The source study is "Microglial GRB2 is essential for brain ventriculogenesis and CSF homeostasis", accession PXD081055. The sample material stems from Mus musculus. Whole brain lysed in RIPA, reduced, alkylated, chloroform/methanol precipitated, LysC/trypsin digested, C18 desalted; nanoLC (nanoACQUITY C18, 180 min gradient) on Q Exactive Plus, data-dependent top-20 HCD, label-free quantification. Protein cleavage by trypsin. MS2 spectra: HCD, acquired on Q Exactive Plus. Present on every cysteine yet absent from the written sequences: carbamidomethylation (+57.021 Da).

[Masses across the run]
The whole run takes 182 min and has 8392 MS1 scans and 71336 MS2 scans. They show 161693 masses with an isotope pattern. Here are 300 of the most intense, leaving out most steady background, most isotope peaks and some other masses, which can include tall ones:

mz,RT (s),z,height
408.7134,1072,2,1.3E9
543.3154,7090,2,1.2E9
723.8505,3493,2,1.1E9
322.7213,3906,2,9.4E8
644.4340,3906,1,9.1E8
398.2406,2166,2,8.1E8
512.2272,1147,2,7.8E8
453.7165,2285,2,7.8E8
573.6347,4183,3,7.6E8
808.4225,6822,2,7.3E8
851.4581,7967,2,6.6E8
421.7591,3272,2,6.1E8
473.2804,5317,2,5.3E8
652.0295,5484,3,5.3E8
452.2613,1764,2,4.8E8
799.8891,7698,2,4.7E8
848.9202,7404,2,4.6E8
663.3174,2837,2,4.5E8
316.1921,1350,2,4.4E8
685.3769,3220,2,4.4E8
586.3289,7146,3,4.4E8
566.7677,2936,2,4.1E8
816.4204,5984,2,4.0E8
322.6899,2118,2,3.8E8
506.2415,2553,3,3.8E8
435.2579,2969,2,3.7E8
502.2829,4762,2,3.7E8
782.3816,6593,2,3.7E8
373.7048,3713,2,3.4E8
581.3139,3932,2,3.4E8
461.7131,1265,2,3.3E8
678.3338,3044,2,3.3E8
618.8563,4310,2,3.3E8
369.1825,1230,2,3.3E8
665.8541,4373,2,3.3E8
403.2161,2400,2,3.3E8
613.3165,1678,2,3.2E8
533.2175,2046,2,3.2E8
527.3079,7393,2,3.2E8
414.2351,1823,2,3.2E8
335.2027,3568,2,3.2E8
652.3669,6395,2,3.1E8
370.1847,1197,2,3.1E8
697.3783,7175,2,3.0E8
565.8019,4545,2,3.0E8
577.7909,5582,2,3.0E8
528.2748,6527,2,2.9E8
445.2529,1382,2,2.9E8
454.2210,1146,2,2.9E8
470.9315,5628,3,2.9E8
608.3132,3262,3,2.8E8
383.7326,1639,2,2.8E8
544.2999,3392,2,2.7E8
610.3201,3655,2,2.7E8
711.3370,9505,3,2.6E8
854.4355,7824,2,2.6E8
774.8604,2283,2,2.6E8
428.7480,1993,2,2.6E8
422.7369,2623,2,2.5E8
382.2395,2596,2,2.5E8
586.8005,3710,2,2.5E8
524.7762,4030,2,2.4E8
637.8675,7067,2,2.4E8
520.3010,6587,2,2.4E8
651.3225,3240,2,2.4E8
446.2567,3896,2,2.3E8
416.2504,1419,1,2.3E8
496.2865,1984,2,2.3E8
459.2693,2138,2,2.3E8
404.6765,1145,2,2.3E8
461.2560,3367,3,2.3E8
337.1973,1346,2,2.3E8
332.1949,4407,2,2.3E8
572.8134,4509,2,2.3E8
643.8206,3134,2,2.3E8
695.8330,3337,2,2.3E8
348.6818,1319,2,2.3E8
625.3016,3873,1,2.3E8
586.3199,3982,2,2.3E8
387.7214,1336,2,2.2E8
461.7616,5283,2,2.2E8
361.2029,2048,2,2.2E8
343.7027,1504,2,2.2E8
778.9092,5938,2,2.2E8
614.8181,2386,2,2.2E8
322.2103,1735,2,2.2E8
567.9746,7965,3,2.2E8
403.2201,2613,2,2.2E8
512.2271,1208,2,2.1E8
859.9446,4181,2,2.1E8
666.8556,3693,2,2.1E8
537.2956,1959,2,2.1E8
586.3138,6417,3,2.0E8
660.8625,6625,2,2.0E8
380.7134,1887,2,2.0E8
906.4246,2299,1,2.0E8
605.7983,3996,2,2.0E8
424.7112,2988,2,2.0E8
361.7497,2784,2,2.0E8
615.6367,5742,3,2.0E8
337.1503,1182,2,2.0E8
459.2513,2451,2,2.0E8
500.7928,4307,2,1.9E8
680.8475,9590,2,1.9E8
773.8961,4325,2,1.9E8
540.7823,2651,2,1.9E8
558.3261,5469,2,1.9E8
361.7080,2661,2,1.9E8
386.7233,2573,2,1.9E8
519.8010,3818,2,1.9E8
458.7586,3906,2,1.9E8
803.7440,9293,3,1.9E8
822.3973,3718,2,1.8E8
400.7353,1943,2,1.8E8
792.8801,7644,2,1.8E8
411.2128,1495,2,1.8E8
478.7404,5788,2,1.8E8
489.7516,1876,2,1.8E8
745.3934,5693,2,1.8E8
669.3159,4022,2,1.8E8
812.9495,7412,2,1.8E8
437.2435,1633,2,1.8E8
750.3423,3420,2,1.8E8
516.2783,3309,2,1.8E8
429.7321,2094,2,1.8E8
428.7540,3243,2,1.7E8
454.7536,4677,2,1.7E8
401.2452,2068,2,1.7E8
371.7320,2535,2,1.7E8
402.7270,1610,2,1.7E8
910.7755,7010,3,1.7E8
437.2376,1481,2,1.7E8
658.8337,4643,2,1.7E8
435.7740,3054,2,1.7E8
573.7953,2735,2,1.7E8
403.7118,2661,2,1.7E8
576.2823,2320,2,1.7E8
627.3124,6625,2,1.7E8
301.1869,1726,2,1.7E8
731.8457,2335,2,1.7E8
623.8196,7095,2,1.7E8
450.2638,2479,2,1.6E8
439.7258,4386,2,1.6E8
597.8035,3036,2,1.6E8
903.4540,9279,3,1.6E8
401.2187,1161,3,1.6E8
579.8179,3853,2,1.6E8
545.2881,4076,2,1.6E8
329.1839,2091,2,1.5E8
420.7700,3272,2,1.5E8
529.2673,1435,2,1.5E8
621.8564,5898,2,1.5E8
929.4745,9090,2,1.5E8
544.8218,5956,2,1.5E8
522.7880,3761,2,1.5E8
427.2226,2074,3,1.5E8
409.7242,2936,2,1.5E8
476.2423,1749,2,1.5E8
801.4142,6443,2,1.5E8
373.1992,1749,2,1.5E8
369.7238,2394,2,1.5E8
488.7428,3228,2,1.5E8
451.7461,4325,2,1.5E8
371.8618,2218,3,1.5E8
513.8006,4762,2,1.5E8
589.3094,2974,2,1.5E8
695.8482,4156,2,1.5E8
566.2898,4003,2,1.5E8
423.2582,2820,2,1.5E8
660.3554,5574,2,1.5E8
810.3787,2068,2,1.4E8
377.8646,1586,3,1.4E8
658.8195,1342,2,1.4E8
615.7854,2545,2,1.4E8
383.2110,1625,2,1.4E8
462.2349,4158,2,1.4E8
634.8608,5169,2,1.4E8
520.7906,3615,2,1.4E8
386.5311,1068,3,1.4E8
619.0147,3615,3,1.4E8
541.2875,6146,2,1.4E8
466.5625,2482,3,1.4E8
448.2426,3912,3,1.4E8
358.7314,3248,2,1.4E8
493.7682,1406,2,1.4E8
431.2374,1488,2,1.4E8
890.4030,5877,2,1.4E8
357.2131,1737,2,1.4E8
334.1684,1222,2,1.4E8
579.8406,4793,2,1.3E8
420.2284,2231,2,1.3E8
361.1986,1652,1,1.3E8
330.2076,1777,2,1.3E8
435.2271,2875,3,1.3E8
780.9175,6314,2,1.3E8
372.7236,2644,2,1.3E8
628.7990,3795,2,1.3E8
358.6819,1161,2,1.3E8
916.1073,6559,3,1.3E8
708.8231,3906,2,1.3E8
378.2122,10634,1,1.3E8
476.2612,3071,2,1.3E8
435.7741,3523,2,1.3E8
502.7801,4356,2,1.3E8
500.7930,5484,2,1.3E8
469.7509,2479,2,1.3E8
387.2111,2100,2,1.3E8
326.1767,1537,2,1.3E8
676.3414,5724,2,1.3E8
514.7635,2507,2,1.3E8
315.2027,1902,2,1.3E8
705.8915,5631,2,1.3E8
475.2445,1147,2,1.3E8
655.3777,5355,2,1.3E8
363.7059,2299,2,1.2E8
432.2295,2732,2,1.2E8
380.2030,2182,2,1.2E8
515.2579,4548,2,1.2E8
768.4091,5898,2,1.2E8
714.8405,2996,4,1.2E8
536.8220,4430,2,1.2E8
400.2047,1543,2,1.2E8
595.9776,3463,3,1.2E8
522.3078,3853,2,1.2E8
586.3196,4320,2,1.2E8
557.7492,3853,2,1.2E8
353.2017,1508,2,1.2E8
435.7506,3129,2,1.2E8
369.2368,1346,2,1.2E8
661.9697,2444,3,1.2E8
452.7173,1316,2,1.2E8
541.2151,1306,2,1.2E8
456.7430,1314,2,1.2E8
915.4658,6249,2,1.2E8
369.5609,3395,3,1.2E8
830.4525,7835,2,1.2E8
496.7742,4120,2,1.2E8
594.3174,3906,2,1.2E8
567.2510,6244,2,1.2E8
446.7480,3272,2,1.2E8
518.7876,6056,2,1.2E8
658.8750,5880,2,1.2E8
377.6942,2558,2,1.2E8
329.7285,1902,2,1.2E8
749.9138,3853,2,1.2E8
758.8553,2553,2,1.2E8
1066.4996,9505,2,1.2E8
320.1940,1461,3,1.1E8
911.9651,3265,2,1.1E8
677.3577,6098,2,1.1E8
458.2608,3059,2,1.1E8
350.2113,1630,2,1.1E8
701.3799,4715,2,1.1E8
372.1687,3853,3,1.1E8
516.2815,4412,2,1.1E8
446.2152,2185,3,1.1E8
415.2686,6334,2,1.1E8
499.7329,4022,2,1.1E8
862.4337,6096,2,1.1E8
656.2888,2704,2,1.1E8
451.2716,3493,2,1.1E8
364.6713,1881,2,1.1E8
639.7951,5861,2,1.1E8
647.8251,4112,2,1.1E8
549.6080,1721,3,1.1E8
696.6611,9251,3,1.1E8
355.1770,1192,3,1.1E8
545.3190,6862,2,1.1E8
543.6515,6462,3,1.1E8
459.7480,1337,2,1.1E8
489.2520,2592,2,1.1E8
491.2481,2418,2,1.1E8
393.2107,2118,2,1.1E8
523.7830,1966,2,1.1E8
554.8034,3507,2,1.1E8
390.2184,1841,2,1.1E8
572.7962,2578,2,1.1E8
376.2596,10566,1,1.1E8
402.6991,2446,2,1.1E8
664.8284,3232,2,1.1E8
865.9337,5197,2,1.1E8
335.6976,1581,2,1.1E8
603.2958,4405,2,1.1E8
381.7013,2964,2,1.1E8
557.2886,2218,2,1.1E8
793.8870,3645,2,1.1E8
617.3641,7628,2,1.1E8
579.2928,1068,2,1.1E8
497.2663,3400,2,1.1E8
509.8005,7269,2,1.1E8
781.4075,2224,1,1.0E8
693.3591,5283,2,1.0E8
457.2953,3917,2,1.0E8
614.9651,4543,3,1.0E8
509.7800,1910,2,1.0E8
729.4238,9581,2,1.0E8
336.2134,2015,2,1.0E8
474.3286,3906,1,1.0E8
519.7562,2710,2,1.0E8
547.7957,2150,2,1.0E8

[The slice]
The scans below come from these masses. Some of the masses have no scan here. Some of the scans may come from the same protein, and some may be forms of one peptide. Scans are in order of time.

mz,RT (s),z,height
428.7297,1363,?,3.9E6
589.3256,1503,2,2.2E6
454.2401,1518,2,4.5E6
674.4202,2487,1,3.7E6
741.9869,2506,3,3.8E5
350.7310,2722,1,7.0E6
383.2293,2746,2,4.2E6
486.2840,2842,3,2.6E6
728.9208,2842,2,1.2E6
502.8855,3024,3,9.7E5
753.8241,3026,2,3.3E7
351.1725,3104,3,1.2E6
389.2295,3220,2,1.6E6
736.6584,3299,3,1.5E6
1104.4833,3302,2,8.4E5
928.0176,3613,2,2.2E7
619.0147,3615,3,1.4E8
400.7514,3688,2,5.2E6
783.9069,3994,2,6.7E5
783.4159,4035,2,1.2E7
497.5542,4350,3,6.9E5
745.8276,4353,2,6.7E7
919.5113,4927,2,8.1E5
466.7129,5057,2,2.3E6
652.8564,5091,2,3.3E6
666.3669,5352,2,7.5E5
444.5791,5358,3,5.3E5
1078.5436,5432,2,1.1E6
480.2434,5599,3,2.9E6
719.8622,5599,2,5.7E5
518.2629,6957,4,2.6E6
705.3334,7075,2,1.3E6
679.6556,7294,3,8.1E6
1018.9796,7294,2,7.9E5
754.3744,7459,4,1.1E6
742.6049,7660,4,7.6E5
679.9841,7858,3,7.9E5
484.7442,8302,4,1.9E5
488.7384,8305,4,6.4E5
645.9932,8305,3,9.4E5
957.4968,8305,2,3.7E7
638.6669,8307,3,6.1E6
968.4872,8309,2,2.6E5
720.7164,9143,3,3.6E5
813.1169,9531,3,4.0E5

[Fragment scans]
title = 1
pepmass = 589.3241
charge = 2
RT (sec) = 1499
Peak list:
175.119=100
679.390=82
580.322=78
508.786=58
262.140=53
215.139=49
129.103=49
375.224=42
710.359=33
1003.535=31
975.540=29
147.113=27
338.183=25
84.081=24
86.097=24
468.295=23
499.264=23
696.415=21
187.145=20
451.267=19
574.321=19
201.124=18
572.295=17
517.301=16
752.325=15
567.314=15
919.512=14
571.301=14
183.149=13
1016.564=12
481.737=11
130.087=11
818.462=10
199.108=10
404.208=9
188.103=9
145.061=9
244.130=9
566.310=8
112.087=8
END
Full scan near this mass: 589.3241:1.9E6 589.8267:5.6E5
Best candidate: GSPTRPNPPVR - 0.99
Protein: Dihydropyrimidinase-related protein 3 (Dpysl3, Q62188)
Marked peaks: 175.119 is y1, 679.390 is y6, 580.322 is precursor-18(2+), 508.786 is y9-17(2+), 710.359 is b7, 1003.535 is b10, 975.540 is a10, 468.295 is y4, 499.264 is b5, 451.267 is y4-17, 517.301 is y9(2+), 919.512 is y8-17, 1016.564 is y9-17, 818.462 is y7-17, 199.108 is int. PT, 404.208 is b8(2+), 145.061 is b2, 566.310 is int. PTRPN, 112.087 is R-17 immonium

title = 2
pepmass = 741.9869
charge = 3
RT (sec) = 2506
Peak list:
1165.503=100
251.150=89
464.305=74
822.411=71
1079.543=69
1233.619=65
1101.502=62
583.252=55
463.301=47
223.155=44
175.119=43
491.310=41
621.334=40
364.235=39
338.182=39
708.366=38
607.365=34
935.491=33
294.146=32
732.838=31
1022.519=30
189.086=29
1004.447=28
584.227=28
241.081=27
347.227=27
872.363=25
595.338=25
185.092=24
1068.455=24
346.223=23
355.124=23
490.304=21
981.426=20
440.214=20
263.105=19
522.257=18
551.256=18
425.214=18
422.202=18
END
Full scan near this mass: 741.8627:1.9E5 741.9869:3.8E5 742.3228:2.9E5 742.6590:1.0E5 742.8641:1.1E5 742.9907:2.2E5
Best candidate: EENQTGPTTTPSDTQDLDM[Oxidation]K - 0.90
Protein: Paralemmin-1 (Palm, Q9Z0P4)
Marked peaks: 1165.503 is y10, 1101.502 is y10-64, 583.252 is y10(2+), 294.146 is y2, 1004.447 is y9-64, 584.227 is b5-18, 241.081 is b2-18, 1068.455 is y9, 355.124 is b3-18, 981.426 is y8, 522.257 is y4, 551.256 is y10-64(2+)

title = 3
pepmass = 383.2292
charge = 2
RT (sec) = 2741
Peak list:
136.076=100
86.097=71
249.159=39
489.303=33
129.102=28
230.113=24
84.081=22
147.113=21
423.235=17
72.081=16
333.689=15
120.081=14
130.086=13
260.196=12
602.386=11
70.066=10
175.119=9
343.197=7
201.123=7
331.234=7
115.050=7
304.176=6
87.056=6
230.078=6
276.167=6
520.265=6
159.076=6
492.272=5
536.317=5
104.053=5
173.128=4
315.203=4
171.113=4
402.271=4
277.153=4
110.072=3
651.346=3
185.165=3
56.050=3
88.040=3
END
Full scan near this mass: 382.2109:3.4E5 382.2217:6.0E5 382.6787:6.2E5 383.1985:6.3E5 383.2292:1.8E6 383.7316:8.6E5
Best candidate: YLSAALK - 0.99
Protein: BAR/IMD domain-containing adapter protein 2 (Baiap2, Q8BKX1)
Marked peaks: 136.076 is Y immonium, 86.097 is L/I immonium, 249.159 is a2, 489.303 is y5, 129.102 is y1-18, 230.113 is int. SAA, 84.081 is K-17 immonium, 147.113 is y1, 130.086 is y1-17, 260.196 is y2, 602.386 is y6, 343.197 is int. LSAA, 201.123 is int. LS, 331.234 is y3, 159.076 is int. SA, 173.128 is int. LS-28, 402.271 is y4, 277.153 is b2
Likely also present: GGDLFTR, 2+, precursor 383.20. Ions: 115.050 is b2, 175.119 is y1, 230.078 is b3, 276.167 is y2, 423.235 is y3, 536.317 is y4, 651.346 is y5

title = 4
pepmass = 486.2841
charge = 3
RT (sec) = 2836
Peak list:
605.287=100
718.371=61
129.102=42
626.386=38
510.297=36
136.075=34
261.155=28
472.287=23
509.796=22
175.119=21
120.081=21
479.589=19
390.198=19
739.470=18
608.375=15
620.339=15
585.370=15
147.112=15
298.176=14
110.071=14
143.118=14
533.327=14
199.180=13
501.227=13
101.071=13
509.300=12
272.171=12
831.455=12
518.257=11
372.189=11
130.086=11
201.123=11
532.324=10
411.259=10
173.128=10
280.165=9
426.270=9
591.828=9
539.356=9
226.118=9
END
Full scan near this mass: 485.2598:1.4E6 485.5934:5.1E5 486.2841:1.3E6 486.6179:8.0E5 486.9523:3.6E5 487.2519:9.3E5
Best candidate: VTKPTVIISQEGGK - 0.99
Protein: Fatty acid-binding protein, brain (Fabp7, P51880)
Marked peaks: 605.287 is y6, 718.371 is y7, 129.102 is y1-18, 626.386 is b6, 261.155 is y3, 390.198 is y4, 739.470 is b7, 608.375 is b6-18, 147.112 is y1, 298.176 is int. PTV, 501.227 is y5-17, 101.071 is Q immonium, 831.455 is y8, 518.257 is y5, 372.189 is y4-18, 130.086 is y1-17, 201.123 is b2, 411.259 is int. PTVI, 173.128 is a2, 280.165 is int. PTV-18, 426.270 is b4

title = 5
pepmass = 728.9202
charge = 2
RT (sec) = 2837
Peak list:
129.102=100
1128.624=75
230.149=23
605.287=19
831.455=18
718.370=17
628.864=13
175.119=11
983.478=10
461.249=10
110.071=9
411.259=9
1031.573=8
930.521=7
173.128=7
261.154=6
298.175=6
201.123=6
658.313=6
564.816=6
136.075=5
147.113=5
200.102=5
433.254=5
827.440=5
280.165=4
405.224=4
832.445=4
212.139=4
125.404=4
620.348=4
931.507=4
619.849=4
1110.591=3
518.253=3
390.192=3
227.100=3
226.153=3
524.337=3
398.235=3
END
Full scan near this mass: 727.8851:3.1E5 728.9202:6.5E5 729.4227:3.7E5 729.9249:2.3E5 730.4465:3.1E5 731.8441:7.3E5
Same neutral mass as scan 4, in a different charge state and at about the same time. The peaks in common include scan 4's b2, y1, y3, y4, y5, y6, y7 and y8.
Best candidate: VTKPTVIISQEGGK - 0.99
Protein: Fatty acid-binding protein, brain (Fabp7, P51880)
Marked peaks: 129.102 is y1-18, 1128.624 is y11, 230.149 is int. TK, 605.287 is y6, 831.455 is y8, 718.370 is y7, 628.864 is y12(2+), 411.259 is int. PTVI, 1031.573 is y10, 930.521 is y9, 173.128 is a2, 261.154 is y3, 298.175 is int. PTV, 201.123 is b2, 564.816 is y11(2+), 147.113 is y1, 280.165 is int. PTV-18, 212.139 is int. TK-18, 620.348 is y12-17(2+), 619.849 is y12-18(2+), 518.253 is y5, 390.192 is y4, 226.153 is int. KP

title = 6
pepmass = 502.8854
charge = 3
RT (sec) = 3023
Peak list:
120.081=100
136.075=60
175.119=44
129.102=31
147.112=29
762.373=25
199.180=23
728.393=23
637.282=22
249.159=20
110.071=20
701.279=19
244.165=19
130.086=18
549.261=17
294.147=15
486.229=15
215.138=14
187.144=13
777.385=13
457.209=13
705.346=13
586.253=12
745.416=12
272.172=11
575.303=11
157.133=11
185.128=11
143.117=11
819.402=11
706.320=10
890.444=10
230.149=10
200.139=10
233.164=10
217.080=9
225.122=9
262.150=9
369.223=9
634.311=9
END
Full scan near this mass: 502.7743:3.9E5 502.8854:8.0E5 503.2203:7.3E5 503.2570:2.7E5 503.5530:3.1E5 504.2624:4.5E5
Best candidate: LTDSQNFDEYM[Oxidation]K - 0.99
Protein: Fatty acid-binding protein, brain (Fabp7, P51880)
Marked peaks: 120.081 is F immonium, 136.075 is Y immonium, 129.102 is y1-18, 147.112 is y1, 637.282 is y5-64, 701.279 is y5, 130.086 is y1-17, 294.147 is y2, 215.138 is b2, 187.144 is a2, 457.209 is y3, 586.253 is y4, 230.149 is y2-64

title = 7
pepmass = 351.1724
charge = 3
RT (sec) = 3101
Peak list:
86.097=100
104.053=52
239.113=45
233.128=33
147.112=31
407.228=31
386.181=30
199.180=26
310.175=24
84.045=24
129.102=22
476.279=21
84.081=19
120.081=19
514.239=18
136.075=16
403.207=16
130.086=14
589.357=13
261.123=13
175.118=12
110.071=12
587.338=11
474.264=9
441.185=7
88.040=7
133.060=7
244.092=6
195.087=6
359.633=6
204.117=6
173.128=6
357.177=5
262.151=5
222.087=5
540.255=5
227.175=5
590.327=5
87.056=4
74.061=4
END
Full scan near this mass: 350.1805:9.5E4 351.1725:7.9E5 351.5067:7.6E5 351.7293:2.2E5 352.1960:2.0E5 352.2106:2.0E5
Best candidate: THFQMPYK - 0.99
Protein: Dihydropyrimidinase-related protein 3 (Dpysl3, Q62188)
Marked peaks: 104.053 is M immonium, 239.113 is b2, 147.112 is y1, 407.228 is y3, 386.181 is b3, 310.175 is y2, 84.045 is Q-17 immonium, 129.102 is y1-18, 84.081 is K-17 immonium, 120.081 is F immonium, 514.239 is b4, 136.075 is Y immonium, 130.086 is y1-17, 261.123 is y4-17(2+), 110.071 is H immonium, 204.117 is y3(2+), 74.061 is y1(2+)

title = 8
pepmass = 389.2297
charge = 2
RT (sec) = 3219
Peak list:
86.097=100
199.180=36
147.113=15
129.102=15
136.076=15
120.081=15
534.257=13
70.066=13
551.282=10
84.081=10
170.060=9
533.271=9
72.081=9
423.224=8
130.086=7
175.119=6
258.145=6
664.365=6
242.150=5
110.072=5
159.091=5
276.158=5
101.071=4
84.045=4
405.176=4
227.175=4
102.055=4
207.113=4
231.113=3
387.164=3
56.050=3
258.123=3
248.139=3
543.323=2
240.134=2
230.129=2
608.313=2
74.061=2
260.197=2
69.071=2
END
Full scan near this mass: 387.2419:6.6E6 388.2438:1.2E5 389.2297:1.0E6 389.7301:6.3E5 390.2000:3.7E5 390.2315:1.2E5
Best candidate: TVGLM[Oxidation]IK - 0.65
Protein: Calcium channel, voltage-dependent, beta 2 subunit (Cacnb2, A0A0A6YY52), if the peptide is right
Marked peaks: 86.097 is L/I immonium, 147.113 is y1, 129.102 is y1-18, 84.081 is K-17 immonium, 72.081 is V immonium, 130.086 is y1-17, 258.145 is b3, 240.134 is b3-18, 74.061 is a1, 260.197 is y2

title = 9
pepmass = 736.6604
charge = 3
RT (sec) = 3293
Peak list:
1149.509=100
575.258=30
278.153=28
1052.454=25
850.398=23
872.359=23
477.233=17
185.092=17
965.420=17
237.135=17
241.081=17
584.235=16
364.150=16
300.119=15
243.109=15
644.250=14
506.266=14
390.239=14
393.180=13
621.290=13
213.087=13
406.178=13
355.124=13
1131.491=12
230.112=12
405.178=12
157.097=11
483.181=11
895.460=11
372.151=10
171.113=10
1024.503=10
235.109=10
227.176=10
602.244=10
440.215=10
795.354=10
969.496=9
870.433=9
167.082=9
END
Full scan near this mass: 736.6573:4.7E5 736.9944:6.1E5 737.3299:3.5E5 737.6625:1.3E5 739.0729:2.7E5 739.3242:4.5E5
Against scan 2, the neutral mass is about 15.98 Da lighter. Moved by the same mass, divided by the ion's charge: scan 2's y4 to 506.266, y9 to 1052.454, y10 to 1149.509, y10(2+) to 575.258.
Best candidate: EENQTGPTTTPSDTQDLDMK - 0.90
Protein: Paralemmin-1 (Palm, Q9Z0P4)
Marked peaks: 1149.509 is y10, 575.258 is y10(2+), 278.153 is y2, 1052.454 is y9, 850.398 is y7, 185.092 is int. PS, 965.420 is y8, 241.081 is b2-18, 584.235 is b5-18, 300.119 is int. PSD, 243.109 is int. NQ, 644.250 is int. PSDTQD, 506.266 is y4, 393.180 is y3, 621.290 is y5, 355.124 is b3-18, 1131.491 is y10-18, 230.112 is int. QT, 157.097 is int. PS-28, 483.181 is b4-18, 372.151 is int. ENQ, 602.244 is b5, 795.354 is y15-17(2+), 167.082 is int. PS-18

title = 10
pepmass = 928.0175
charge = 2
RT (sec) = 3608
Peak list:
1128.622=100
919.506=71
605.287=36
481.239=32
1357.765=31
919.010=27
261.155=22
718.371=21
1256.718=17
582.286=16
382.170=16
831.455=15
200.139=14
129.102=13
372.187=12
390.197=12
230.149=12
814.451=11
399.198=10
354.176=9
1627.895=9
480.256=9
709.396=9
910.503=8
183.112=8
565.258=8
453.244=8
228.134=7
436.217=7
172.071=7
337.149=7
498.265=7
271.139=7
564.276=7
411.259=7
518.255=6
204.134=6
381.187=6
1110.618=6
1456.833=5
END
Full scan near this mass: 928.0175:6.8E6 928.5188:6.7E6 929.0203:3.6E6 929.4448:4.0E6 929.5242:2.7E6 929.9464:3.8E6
Against scan 4, this peptide measures about 398.19 Da heavier. Recurring here: scan 4's y3, y4, y5, y6, y7 and y8.
Best candidate: QVGNVTKPTVIISQEGGK - 0.99
Protein: Fatty acid-binding protein, brain (Fabp7, P51880)
Marked peaks: 1128.622 is y11, 919.506 is precursor-17(2+), 605.287 is y6, 481.239 is b5-17, 1357.765 is y13, 919.010 is precursor-18(2+), 261.155 is y3, 718.371 is y7, 1256.718 is y12, 582.286 is b6-17, 382.170 is b4-17, 831.455 is y8, 200.139 is a2, 129.102 is y1-18, 372.187 is y4-18, 390.197 is y4, 230.149 is int. TK, 814.451 is y16(2+), 399.198 is b4, 1627.895 is y16, 480.256 is b5-18, 709.396 is b7-18, 228.134 is b2, 172.071 is int. GN, 498.265 is b5, 271.139 is int. VGN, 411.259 is int. PTVI, 518.255 is y5, 204.134 is y2, 381.187 is b4-18, 1110.618 is y11-18, 1456.833 is y14

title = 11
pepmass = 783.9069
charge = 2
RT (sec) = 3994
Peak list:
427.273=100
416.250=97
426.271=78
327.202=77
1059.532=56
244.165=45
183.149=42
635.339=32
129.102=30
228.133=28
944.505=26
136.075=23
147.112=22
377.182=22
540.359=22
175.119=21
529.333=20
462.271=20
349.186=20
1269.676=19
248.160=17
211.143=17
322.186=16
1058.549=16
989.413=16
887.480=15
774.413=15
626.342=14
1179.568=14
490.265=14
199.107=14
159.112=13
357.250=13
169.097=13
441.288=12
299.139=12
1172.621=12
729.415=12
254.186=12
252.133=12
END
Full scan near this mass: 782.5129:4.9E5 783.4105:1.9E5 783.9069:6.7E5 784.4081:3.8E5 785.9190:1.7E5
Best candidate: EPAPLN[Deamidated]GSAAELPATK - 0.99
Protein: Paralemmin-1 (Palm, Q9Z0P4)
Marked peaks: 416.250 is y4, 1059.532 is y11, 635.339 is y13(2+), 129.102 is y1-18, 944.505 is y10, 147.112 is y1, 377.182 is b4-18, 529.333 is y5, 1269.676 is y13, 248.160 is y2, 887.480 is y9, 626.342 is y13-18(2+), 490.265 is b5-18, 199.107 is a2, 1172.621 is y12, 729.415 is y7

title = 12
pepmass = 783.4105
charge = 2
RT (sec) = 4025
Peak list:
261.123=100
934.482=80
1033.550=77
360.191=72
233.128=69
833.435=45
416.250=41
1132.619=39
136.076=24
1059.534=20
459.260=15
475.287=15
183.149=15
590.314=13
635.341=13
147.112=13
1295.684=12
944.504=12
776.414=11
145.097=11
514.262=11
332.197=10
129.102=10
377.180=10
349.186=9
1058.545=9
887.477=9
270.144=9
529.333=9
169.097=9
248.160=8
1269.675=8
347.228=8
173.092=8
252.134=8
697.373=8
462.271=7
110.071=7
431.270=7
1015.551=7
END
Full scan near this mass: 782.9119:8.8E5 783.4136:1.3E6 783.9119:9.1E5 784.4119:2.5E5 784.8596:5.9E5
Compared with scan 11, the neutral mass is about 0.99 Da lighter. Shared peaks include that scan's y1, y2, y4, y5, y9 and y10. Shifted by that mass: scan 11's y11 to 1058.545.
Best candidate: EPAPLNGSAAELPATK - 0.90
Protein: Paralemmin-1 (Palm, Q9Z0P4)
Marked peaks: 416.250 is y4, 147.112 is y1, 944.504 is y10, 129.102 is y1-18, 377.180 is b4-18, 1058.545 is y11, 887.477 is y9, 270.144 is a3, 529.333 is y5, 248.160 is y2
Likely also present: TAPYVVTGSVDQTVK, 2+, precursor 782.91. Ions: 173.092 is b2, 347.228 is y3, 475.287 is y4, 590.314 is y5, 776.414 is y7, 833.435 is y8, 934.482 is y9, 1033.550 is y10, 1132.619 is y11, 1295.684 is y12

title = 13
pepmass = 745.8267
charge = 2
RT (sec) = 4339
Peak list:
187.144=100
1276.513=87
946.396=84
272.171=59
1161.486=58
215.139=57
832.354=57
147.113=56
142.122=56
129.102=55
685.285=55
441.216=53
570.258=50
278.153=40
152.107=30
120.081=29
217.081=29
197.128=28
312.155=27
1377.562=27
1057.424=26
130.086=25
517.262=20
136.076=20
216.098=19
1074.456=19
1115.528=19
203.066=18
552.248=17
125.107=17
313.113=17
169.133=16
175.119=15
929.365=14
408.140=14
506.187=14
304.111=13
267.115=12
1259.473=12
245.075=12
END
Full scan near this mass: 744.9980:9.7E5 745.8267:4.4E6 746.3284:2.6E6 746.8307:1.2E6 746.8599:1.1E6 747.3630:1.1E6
Relative to scan 6, the neutral mass is about 16.00 Da lighter. The peaks in common include that scan's b2 and y1. Shifted by that mass: that scan's y2 to 278.153, y3 to 441.216, y4 to 570.258, y5 to 685.285.
Best candidate: LTDSQNFDEYMK - 0.99
Protein: Fatty acid-binding protein, brain (Fabp7, P51880)
Marked peaks: 187.144 is a2, 1276.513 is y10, 946.396 is y7, 1161.486 is y9, 215.139 is b2, 832.354 is y6, 147.113 is y1, 129.102 is y1-18, 685.285 is y5, 441.216 is y3, 570.258 is y4, 278.153 is y2, 120.081 is F immonium, 217.081 is int. TD, 197.128 is b2-18, 312.155 is b3-18, 1377.562 is y11, 1057.424 is y8-17, 130.086 is y1-17, 136.076 is Y immonium, 216.098 is int. SQ, 1074.456 is y8, 203.066 is int. DS, 552.248 is y4-18, 929.365 is y7-17, 408.140 is int. DEY, 506.187 is int. NFDE, 304.111 is int. TDS, 245.075 is int. DE

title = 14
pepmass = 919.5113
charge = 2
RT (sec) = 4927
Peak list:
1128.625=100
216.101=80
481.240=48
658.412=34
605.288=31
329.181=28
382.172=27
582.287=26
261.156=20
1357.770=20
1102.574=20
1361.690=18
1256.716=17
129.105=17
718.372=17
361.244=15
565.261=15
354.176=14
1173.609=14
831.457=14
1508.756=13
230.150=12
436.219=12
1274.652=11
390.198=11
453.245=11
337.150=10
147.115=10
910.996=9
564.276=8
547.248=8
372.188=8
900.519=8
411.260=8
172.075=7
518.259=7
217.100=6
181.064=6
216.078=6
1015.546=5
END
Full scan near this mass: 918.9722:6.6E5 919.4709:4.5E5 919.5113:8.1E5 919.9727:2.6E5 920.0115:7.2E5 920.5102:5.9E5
Against scan 10, this peptide measures about 17.01 Da lighter. Recurring here: scan 10's y4, y5, y6, y7, y8, y11, y12 and y13.
Best candidate: [Gln->pyro-Glu]-QVGNVTKPTVIISQEGGK - 0.90
Protein: Fatty acid-binding protein, brain (Fabp7, P51880)
Marked peaks: 1128.625 is y11, 481.240 is b5, 605.288 is y6, 329.181 is int. ISQ, 382.172 is b4, 582.287 is b6, 261.156 is y3, 1357.770 is y13, 1256.716 is y12, 718.372 is y7, 565.261 is b6-17, 354.176 is a4, 831.457 is y8, 230.150 is int. TK, 390.198 is y4, 453.245 is a5, 910.996 is precursor-17(2+), 564.276 is b6-18, 372.188 is y4-18, 411.260 is int. PTVI, 518.259 is y5

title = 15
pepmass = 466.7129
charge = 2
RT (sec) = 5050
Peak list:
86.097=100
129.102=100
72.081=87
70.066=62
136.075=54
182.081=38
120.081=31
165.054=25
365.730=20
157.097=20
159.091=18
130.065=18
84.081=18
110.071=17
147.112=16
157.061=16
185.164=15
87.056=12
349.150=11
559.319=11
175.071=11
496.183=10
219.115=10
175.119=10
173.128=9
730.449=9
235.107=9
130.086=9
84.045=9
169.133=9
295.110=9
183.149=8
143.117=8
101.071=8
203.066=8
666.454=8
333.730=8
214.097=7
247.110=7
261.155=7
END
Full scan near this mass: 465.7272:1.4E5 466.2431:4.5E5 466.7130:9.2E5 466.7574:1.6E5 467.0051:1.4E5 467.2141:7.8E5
Best candidate: no peptide assigned

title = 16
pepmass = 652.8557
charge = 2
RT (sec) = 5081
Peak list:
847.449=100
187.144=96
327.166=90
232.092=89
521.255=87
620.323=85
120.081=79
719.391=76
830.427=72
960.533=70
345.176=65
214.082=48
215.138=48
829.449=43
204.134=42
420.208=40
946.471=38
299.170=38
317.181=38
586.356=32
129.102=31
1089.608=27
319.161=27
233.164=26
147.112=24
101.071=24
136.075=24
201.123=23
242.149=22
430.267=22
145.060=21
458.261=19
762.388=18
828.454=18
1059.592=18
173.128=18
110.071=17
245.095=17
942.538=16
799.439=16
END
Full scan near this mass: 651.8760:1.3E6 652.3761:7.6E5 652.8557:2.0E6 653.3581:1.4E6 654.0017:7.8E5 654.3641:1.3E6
Best candidate: SGSLIQVVTTDGK - 0.99
Protein: Dihydropteridine reductase (Qdpr, Q8BVI4)
Marked peaks: 847.449 is y8, 327.166 is b4-18, 232.092 is b3, 521.255 is y5, 620.323 is y6, 719.391 is y7, 830.427 is y8-17, 960.533 is y9, 345.176 is b4, 214.082 is b3-18, 204.134 is y2, 420.208 is y4, 317.181 is a4, 129.102 is y1-18, 319.161 is y3, 147.112 is y1, 101.071 is Q immonium, 201.123 is int. SL, 242.149 is int. IQ, 430.267 is a5, 145.060 is b2, 458.261 is b5, 173.128 is int. SL-28

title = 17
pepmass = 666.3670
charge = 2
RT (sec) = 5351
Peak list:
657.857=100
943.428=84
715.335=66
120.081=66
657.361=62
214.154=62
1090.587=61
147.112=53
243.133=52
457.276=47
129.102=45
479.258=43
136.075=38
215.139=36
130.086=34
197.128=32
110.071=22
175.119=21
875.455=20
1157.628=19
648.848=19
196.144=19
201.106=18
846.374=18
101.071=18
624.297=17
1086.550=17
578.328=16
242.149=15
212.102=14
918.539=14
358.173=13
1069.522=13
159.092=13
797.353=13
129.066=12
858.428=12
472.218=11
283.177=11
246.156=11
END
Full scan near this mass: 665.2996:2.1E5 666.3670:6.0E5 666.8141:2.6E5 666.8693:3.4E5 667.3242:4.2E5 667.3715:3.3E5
Best candidate: no confident match

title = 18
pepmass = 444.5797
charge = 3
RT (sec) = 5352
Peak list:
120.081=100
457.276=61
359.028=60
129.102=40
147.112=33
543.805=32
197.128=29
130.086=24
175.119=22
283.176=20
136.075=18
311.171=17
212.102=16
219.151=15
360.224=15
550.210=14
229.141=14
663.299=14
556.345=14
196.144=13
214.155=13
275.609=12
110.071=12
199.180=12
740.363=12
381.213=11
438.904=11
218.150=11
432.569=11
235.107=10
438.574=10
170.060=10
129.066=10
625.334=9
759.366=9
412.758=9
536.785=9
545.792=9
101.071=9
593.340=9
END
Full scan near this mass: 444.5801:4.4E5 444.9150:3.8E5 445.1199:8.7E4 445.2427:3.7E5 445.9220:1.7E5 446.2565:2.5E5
Best candidate: QIGDNLIVPGGVK with a sodium ion in place of a proton (+21.982 Da); the site is not settled - 0.90
Protein: Dihydropyrimidinase-related protein 3 (Dpysl3, Q62188)
Marked peaks: 457.276 is y5, 129.102 is y1-18, 147.112 is y1, 130.086 is y1-17, 311.171 is int. VPGG, 212.102 is int. PGG, 360.224 is y4, 229.141 is y5(2+), 663.299 is b6, 556.345 is y6, 214.155 is a2, 438.904 is precursor-17(3+), 438.574 is precursor-18(3+), 759.366 is b7-17, 536.785 is y11-18(2+), 545.792 is y11(2+), 101.071 is a1

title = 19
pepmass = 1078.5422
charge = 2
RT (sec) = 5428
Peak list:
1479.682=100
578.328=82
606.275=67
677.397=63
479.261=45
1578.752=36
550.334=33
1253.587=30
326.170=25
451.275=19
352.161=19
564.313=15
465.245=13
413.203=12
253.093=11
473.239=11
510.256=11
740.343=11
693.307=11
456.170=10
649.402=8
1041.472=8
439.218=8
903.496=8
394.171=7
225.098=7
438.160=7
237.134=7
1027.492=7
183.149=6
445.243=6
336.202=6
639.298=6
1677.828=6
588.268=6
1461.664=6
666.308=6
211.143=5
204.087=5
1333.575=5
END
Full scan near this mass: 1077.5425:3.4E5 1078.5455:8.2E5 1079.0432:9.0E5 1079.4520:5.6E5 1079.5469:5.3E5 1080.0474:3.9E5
Best candidate: IIDHVVPEPESSLTEAYEK - 0.99
Protein: Dihydropyrimidinase-related protein 3 (Dpysl3, Q62188)
Marked peaks: 1479.682 is y13, 578.328 is b5, 677.397 is b6, 479.261 is b4, 1578.752 is y14, 550.334 is a5, 1253.587 is y11, 326.170 is int. VPE, 352.161 is int. DHV, 465.245 is int. IDHV, 253.093 is int. DH, 510.256 is y4, 740.343 is y6, 649.402 is a6, 439.218 is y3, 903.496 is b8, 225.098 is int. DH-28, 237.134 is int. HV, 1027.492 is y9, 336.202 is int. HVV, 639.298 is y5, 1677.828 is y15, 1461.664 is y13-18

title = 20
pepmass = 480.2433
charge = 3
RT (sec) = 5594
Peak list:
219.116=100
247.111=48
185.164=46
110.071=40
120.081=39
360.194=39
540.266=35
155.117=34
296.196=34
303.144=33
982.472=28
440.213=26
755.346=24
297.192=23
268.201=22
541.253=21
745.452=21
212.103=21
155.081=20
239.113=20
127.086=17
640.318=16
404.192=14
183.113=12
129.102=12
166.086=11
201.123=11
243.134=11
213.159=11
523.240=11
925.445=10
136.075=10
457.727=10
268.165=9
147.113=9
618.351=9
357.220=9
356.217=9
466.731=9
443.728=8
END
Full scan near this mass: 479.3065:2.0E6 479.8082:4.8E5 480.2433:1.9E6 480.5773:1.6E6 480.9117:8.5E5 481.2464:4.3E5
Best candidate: M[Oxidation]VIPGGIDVHTHF - 0.99
Protein: Dihydropyrimidinase-related protein 3 (Dpysl3, Q62188)
Marked peaks: 219.116 is a2, 247.111 is b2, 185.164 is int. VI-28, 110.071 is H immonium, 120.081 is F immonium, 360.194 is b3, 540.266 is y10(2+), 296.196 is b3-64, 303.144 is y2, 982.472 is y9, 440.213 is int. PGGID, 755.346 is y6, 541.253 is y4, 212.103 is int. PGG, 155.081 is int. PG, 239.113 is int. HT, 127.086 is int. PG-28, 640.318 is y5, 404.192 is y3, 183.113 is b2-64, 166.086 is y1, 213.159 is int. VI, 523.240 is y4-18, 925.445 is y8, 268.165 is int. IPG

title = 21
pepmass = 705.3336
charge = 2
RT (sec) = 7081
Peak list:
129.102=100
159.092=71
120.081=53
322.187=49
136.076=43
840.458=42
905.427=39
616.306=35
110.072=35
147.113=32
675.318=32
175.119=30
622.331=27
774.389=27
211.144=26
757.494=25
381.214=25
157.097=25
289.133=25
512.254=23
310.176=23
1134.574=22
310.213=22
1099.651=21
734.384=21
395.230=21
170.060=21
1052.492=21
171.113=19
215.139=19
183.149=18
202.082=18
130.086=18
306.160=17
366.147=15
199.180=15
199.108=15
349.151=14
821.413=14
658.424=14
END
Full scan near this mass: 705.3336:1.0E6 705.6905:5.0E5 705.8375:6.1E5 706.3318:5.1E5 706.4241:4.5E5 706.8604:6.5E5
Best candidate: GVNSFMVYMAYK - 0.99
Protein: Dihydropyrimidinase-related protein 3 (Dpysl3, Q62188)
Marked peaks: 129.102 is a2, 120.081 is F immonium, 136.076 is Y immonium, 905.427 is y7, 147.113 is y1, 675.318 is y5, 774.389 is y6, 381.214 is y3, 157.097 is b2, 512.254 is y4, 310.176 is y2, 1052.492 is y8, 202.082 is int. NS, 130.086 is y1-17, 366.147 is int. SFM, 349.151 is int. NSF

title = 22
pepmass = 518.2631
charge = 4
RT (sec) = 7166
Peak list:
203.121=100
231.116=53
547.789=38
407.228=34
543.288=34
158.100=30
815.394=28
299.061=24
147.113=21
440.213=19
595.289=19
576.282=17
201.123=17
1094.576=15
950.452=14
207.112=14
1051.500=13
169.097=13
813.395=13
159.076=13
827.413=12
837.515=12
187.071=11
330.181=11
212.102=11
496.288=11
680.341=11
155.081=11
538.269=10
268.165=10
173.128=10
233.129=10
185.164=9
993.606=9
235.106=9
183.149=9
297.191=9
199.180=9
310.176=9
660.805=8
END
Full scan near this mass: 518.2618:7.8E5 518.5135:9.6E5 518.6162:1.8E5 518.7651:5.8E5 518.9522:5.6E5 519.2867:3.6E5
Against scan 7, the neutral mass is about 1018.53 Da heavier. Recurring here: scan 7's y1, y2 and y3.
Best candidate: MVIPGGIDVHTHFQMPYK - 0.99
Protein: Dihydropyrimidinase-related protein 3 (Dpysl3, Q62188)
Marked peaks: 203.121 is a2, 231.116 is b2, 407.228 is y3, 815.394 is y14(2+), 147.113 is y1, 440.213 is int. PGGID, 576.282 is y15(3+), 950.452 is y7, 1051.500 is y8, 813.395 is y6, 212.102 is int. PGG, 155.081 is int. PG, 538.269 is y4, 268.165 is int. IPG, 310.176 is y2

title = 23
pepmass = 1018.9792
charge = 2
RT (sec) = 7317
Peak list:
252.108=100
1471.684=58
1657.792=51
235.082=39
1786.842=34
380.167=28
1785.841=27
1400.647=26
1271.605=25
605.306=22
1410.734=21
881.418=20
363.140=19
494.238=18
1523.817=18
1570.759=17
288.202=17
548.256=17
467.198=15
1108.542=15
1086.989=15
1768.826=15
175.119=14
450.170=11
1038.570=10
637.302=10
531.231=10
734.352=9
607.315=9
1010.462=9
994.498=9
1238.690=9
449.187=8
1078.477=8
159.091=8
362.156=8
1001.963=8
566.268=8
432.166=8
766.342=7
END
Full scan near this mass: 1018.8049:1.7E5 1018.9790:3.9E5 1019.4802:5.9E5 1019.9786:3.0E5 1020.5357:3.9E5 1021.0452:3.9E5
Best candidate: NHQSVAEYNIFEGMELR - 0.99
Protein: Dihydropyrimidinase-related protein 3 (Dpysl3, Q62188)
Marked peaks: 252.108 is b2, 1471.684 is y12, 1657.792 is y14, 235.082 is b2-17, 1786.842 is y15+i, 380.167 is b3, 1785.841 is y15, 1400.647 is y11, 1271.605 is y10, 605.306 is y5, 881.418 is y7, 363.140 is b3-17, 1570.759 is y13, 288.202 is y2, 548.256 is b5-18, 467.198 is b4, 1108.542 is y9, 1768.826 is y15-17, 175.119 is y1, 450.170 is b4-17, 637.302 is b6, 734.352 is y6, 1010.462 is precursor-17(2+), 994.498 is y8, 449.187 is b4-18, 362.156 is b3-18, 566.268 is b5, 766.342 is b7

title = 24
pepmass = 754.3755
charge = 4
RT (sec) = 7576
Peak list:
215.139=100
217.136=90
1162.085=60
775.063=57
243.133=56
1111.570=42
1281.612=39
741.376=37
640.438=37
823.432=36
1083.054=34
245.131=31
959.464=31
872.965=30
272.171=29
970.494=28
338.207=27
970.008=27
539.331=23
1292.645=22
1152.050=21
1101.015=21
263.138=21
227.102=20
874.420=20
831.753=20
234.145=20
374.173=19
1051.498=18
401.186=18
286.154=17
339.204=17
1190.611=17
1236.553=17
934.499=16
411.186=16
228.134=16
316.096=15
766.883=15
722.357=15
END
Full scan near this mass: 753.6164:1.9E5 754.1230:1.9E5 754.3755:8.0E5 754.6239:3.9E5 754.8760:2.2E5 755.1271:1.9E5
Best candidate: not identified

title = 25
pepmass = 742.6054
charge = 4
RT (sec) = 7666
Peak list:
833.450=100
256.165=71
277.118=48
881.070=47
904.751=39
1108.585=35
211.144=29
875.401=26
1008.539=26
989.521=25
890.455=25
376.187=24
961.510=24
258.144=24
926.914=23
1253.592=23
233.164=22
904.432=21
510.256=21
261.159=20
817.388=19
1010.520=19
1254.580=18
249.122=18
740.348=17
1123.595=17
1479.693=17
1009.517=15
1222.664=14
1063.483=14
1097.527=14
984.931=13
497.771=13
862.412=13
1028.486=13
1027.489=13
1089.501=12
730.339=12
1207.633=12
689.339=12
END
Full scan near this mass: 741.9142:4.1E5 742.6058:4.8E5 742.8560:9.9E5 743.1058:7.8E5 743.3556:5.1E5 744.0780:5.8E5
Best candidate: AALAGGTTMIIDHVVPEPESSLTEAYEK and a calcium ion in place of two protons (+37.947 Da), position not fixed by the fragments - 0.40
Protein: Dihydropyrimidinase-related protein 3 (Dpysl3, Q62188), if the peptide is right
Marked peaks: 256.165 is b3, 881.070 is y24(3+), 904.751 is y25(3+), 258.144 is y2-18, 1253.592 is y11, 510.256 is y4, 740.348 is y6, 1479.693 is y13, 1097.527 is y19(2+), 1028.486 is y9+i, 1027.489 is y9

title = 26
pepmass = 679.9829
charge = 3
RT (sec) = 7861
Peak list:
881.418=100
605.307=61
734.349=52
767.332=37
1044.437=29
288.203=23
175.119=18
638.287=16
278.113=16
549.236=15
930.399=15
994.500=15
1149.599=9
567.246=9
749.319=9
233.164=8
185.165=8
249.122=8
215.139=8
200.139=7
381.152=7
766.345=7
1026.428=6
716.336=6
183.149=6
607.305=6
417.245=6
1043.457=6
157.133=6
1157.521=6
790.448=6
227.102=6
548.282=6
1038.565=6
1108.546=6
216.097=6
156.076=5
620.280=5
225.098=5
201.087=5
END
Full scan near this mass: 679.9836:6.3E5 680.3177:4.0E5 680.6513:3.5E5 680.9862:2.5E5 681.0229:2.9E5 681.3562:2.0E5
Compared with scan 23, this peptide measures about 0.98 Da heavier. Shared peaks include scan 23's y1, y2, y5, y6, y7, y8 and y9. Moved by the same mass: that scan's b3 to 381.152, b5 to 567.246, b6 to 638.287, b7 to 767.332.
Best candidate: N[Deamidated]HQSVAEYNIFEGMELR - 0.95
Protein: Dihydropyrimidinase-related protein 3 (Dpysl3, Q62188)
Marked peaks: 881.418 is y7, 605.307 is y5, 734.349 is y6, 767.332 is b7, 1044.437 is b9, 288.203 is y2, 175.119 is y1, 638.287 is b6, 278.113 is int. YN, 549.236 is b5-18, 930.399 is b8, 994.500 is y8, 567.246 is b5, 749.319 is b7-18, 381.152 is b3, 1026.428 is b9-18, 716.336 is y6-18, 417.245 is y3, 1157.521 is b10, 548.282 is y4, 1108.546 is y9, 216.097 is int. QS, 620.280 is b6-18, 225.098 is a2, 201.087 is int. AE

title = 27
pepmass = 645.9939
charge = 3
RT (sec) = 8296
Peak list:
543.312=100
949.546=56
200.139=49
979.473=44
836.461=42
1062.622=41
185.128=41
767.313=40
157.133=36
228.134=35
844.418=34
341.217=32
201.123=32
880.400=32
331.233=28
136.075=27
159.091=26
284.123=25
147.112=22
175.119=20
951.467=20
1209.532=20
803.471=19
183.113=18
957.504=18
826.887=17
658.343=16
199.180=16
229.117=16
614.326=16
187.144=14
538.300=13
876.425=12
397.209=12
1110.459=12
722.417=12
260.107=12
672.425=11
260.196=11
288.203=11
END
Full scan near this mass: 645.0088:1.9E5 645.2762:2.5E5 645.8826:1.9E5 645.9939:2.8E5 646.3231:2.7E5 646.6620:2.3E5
Best candidate: IAVGSDSDLVIWDPDALK with a sodium ion in place of a proton (+21.982 Da) (unlocalised) - 0.90
Protein: Dihydropyrimidinase-related protein 3 (Dpysl3, Q62188)
Marked peaks: 543.312 is y5, 979.473 is b10, 185.128 is b2, 767.313 is b8, 157.133 is a2, 228.134 is int. AVG, 844.418 is y7, 341.217 is b4, 201.123 is int. DL-28, 880.400 is b9, 331.233 is y3, 159.091 is W immonium, 284.123 is int. PDA, 147.112 is y1, 951.467 is a10, 957.504 is y8, 826.887 is y15(2+), 658.343 is y6, 229.117 is int. DL, 876.425 is y16(2+), 397.209 is int. PDAL, 260.196 is y2

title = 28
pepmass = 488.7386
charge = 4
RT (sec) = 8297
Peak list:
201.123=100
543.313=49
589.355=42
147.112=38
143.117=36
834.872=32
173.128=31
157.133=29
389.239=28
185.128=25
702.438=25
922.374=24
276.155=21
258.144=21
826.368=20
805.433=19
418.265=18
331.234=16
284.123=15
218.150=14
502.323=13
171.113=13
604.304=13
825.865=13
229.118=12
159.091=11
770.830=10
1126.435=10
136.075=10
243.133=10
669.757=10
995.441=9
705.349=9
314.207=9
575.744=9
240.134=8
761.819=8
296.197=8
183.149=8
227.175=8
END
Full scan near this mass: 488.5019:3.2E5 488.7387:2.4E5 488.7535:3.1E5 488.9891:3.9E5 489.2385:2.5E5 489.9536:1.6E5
Best candidate: IAVGSDSDLVIWDPDALK and a calcium ion in place of two protons (+37.947 Da), position not fixed by the fragments - 0.40
Protein: Dihydropyrimidinase-related protein 3 (Dpysl3, Q62188), if the peptide is right
Marked peaks: 543.313 is y5, 147.112 is y1, 834.872 is y15(2+), 157.133 is a2, 185.128 is b2, 826.368 is y15-17(2+), 331.234 is y3, 284.123 is int. PDA, 825.865 is y15-18(2+), 159.091 is W immonium, 995.441 is b10, 314.207 is y3-17

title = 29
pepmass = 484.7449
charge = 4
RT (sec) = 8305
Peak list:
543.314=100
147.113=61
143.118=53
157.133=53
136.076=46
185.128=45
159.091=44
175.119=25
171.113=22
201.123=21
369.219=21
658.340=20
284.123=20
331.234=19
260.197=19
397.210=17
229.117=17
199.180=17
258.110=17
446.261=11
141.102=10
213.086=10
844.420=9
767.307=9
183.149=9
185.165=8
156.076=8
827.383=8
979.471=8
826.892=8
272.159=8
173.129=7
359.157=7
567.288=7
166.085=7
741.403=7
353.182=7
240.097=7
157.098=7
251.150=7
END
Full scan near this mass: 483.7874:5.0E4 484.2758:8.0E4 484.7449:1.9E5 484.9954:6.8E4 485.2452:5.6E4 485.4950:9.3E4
The same neutral mass as scan 27, at another charge and at about the same time. Recurring here: scan 27's b10, y1, y2, y3, y5, y6, y7 and y15(2+).
Best candidate: IAVGSDSDLVIWDPDALK plus a sodium ion in place of a proton (+21.982 Da), site not determined - 0.90
Protein: Dihydropyrimidinase-related protein 3 (Dpysl3, Q62188)
Marked peaks: 543.314 is y5, 147.113 is y1, 143.118 is int. AV-28, 157.133 is a2, 185.128 is b2, 159.091 is W immonium, 171.113 is int. AV, 201.123 is int. DL-28, 658.340 is y6, 284.123 is int. PDA, 331.234 is y3, 260.197 is y2, 397.210 is int. PDAL, 229.117 is int. DL, 446.261 is y4, 213.086 is int. DP, 844.420 is y7, 979.471 is b10, 826.892 is y15(2+), 272.159 is y5(2+), 157.098 is int. VG

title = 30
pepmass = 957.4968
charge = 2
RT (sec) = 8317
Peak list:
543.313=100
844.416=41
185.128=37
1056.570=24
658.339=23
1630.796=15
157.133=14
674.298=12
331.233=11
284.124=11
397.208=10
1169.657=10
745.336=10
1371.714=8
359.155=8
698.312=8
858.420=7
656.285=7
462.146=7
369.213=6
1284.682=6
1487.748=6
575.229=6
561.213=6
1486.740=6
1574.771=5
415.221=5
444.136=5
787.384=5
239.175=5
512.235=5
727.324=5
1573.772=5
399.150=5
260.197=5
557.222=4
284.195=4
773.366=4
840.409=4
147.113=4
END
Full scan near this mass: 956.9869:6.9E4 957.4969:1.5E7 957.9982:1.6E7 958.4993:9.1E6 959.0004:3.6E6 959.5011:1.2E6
Relative to scan 29, this peptide measures about 21.97 Da lighter. The peaks in common include that scan's b2, y1, y2, y3, y5, y6 and y7.
Best candidate: IAVGSDSDLVIWDPDALK - 0.99
Protein: Dihydropyrimidinase-related protein 3 (Dpysl3, Q62188)
Marked peaks: 543.313 is y5, 844.416 is y7, 185.128 is b2, 1056.570 is y9, 658.339 is y6, 1630.796 is y15, 157.133 is a2, 331.233 is y3, 284.124 is int. PDA, 397.208 is int. PDAL, 1169.657 is y10, 745.336 is b8, 1371.714 is y12, 359.155 is int. VGSD, 858.420 is b9, 1284.682 is y11, 1487.748 is y13+i, 1486.740 is y13, 1574.771 is y14+i, 415.221 is int. SDLV, 787.384 is y14(2+), 727.324 is b8-18, 1573.772 is y14, 399.150 is int. DPDA, 260.197 is y2, 284.195 is b3, 840.409 is b9-18, 147.113 is y1

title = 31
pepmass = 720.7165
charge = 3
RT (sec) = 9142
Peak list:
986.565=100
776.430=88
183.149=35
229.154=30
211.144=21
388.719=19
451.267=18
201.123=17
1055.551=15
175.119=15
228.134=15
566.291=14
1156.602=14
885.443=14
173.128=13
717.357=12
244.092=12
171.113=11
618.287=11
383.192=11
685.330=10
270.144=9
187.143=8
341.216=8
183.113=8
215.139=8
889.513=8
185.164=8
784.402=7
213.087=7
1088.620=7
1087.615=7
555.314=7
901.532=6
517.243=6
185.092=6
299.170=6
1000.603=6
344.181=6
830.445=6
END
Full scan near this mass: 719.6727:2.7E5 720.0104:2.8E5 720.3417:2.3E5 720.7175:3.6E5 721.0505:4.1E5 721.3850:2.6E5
Best candidate: VTSMQAVINETPLPIDLYR - 0.99
Protein: Teneurin-1 (Tenm1, Q9WTS4) (or a close relative)
Marked peaks: 986.565 is y8, 776.430 is y6, 183.149 is int. PL-28, 211.144 is int. PL, 388.719 is y6(2+), 451.267 is y3, 201.123 is b2, 175.119 is y1, 228.134 is int. IN, 566.291 is y4, 173.128 is a2, 717.357 is b7, 244.092 is int. NE, 171.113 is int. AV, 618.287 is b6, 270.144 is b3-18, 183.113 is b2-18, 889.513 is y7, 1088.620 is y9+i, 1087.615 is y9, 299.170 is int. QAV, 830.445 is b8

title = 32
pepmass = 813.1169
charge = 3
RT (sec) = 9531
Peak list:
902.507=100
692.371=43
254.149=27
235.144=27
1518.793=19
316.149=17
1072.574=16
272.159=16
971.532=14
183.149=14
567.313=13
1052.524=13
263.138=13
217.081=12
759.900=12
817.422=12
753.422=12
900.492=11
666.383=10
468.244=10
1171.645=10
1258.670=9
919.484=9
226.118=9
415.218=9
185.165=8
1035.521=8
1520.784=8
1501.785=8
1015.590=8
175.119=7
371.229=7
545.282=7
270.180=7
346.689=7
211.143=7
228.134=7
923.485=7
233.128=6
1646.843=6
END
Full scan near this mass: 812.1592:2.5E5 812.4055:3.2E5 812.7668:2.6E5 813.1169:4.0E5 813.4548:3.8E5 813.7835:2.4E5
Best candidate: GTIVPELQVVQEEIPIPSSFVR - 0.90
Protein: Teneurin-1 (Tenm1, Q9WTS4)
Marked peaks: 902.507 is y8, 692.371 is y6, 254.149 is b3-18, 1518.793 is b14-17, 272.159 is b3, 183.149 is int. IP-28, 567.313 is int. PELQV, 666.383 is int. PELQVV, 468.244 is int. PELQ, 1015.590 is y9, 175.119 is y1, 371.229 is b4, 346.689 is y6(2+), 211.143 is int. IP, 228.134 is int. QV

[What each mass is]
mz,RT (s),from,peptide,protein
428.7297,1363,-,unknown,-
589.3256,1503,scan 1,GSPTRPNPPVR,Dpysl3
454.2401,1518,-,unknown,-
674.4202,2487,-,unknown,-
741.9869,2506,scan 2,EENQTGPTTTPSDTQDLDM[Oxidation]K,Palm
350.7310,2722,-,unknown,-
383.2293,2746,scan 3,YLSAALK,Baiap2
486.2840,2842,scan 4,VTKPTVIISQEGGK,Fabp7
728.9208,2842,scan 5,VTKPTVIISQEGGK,Fabp7
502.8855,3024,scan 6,LTDSQNFDEYM[Oxidation]K,Fabp7
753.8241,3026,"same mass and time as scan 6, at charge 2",LTDSQNFDEYM[Oxidation]K,Fabp7
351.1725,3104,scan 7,THFQMPYK,Dpysl3
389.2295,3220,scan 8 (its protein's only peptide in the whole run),TVGLM[Oxidation]IK (uncertain),"Cacnb2, if the peptide is right (rests on one peptide)"
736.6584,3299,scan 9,EENQTGPTTTPSDTQDLDMK,Palm
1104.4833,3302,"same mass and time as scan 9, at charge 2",EENQTGPTTTPSDTQDLDMK,Palm
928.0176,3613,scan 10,QVGNVTKPTVIISQEGGK,Fabp7
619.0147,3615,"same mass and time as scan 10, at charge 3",QVGNVTKPTVIISQEGGK,Fabp7
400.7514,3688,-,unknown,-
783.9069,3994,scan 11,EPAPLN[Deamidated]GSAAELPATK,Palm
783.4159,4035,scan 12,EPAPLNGSAAELPATK,Palm
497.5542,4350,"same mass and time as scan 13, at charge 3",LTDSQNFDEYMK,Fabp7
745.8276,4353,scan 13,LTDSQNFDEYMK,Fabp7
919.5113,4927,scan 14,[Gln->pyro-Glu]-QVGNVTKPTVIISQEGGK,Fabp7
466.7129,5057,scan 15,unknown,-
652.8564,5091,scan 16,SGSLIQVVTTDGK,Qdpr
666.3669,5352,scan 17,unknown,-
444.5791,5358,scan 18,QIGDNLIVPGGVK with a sodium ion in place of a proton (+21.982 Da) (unlocalised),Dpysl3
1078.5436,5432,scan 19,IIDHVVPEPESSLTEAYEK,Dpysl3
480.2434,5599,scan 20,M[Oxidation]VIPGGIDVHTHF,Dpysl3
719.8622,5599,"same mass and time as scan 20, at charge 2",M[Oxidation]VIPGGIDVHTHF,Dpysl3
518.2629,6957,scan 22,MVIPGGIDVHTHFQMPYK,Dpysl3
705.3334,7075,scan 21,GVNSFMVYMAYK,Dpysl3
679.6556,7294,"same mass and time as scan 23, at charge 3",NHQSVAEYNIFEGMELR,Dpysl3
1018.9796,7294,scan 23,NHQSVAEYNIFEGMELR,Dpysl3
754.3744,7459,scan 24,unknown,-
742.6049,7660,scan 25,"AALAGGTTMIIDHVVPEPESSLTEAYEK plus a calcium ion in place of two protons (+37.947 Da), site not determined (only a guess)","Dpysl3, if the peptide is right"
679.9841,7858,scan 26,N[Deamidated]HQSVAEYNIFEGMELR,Dpysl3
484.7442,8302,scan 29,IAVGSDSDLVIWDPDALK with a sodium ion in place of a proton (+21.982 Da); the site is not settled,Dpysl3
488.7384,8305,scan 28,"IAVGSDSDLVIWDPDALK, carrying a calcium ion in place of two protons (+37.947 Da) at an undetermined site (only a guess)","Dpysl3, if the peptide is right"
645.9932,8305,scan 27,IAVGSDSDLVIWDPDALK + a sodium ion in place of a proton (+21.982 Da) (site open),Dpysl3
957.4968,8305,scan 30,IAVGSDSDLVIWDPDALK,Dpysl3
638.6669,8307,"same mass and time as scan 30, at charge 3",IAVGSDSDLVIWDPDALK,Dpysl3
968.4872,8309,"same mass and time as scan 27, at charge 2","IAVGSDSDLVIWDPDALK plus a sodium ion in place of a proton (+21.982 Da), site not determined",Dpysl3
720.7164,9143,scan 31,VTSMQAVINETPLPIDLYR,Tenm1 (or a close relative)
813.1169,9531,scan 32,GTIVPELQVVQEEIPIPSSFVR,Tenm1

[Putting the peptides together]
- Scans 1, 7, 18, 19, 20, 21, 22, 23, 26, 27, 29 and 30: 9 peptides of Dihydropyrimidinase-related protein 3 (Dpysl3, Q62188). These scans cover residues 44-56, 64-81, 104-122, 160-171, 401-418, 424-440 and 521-531 of its 570 residues. Scans 25 and 28 may belong here too.
- Scans 2, 9, 11 and 12: 2 peptides of Paralemmin-1 (Palm, Q9Z0P4). These scans cover residues 338-373 of its 383 residues.
- Scans 4, 5, 6, 10, 13 and 14: 3 peptides of Fatty acid-binding protein, brain (Fabp7, P51880). These scans cover residues 11-22 and 32-49 of its 132 residues.
- Scans 31 and 32: 2 peptides of Teneurin-1 (Tenm1, Q9WTS4). These scans cover residues 1003-1024 and 2054-2072 of its 2731 residues. 1 of the peptides could also come from a close relative.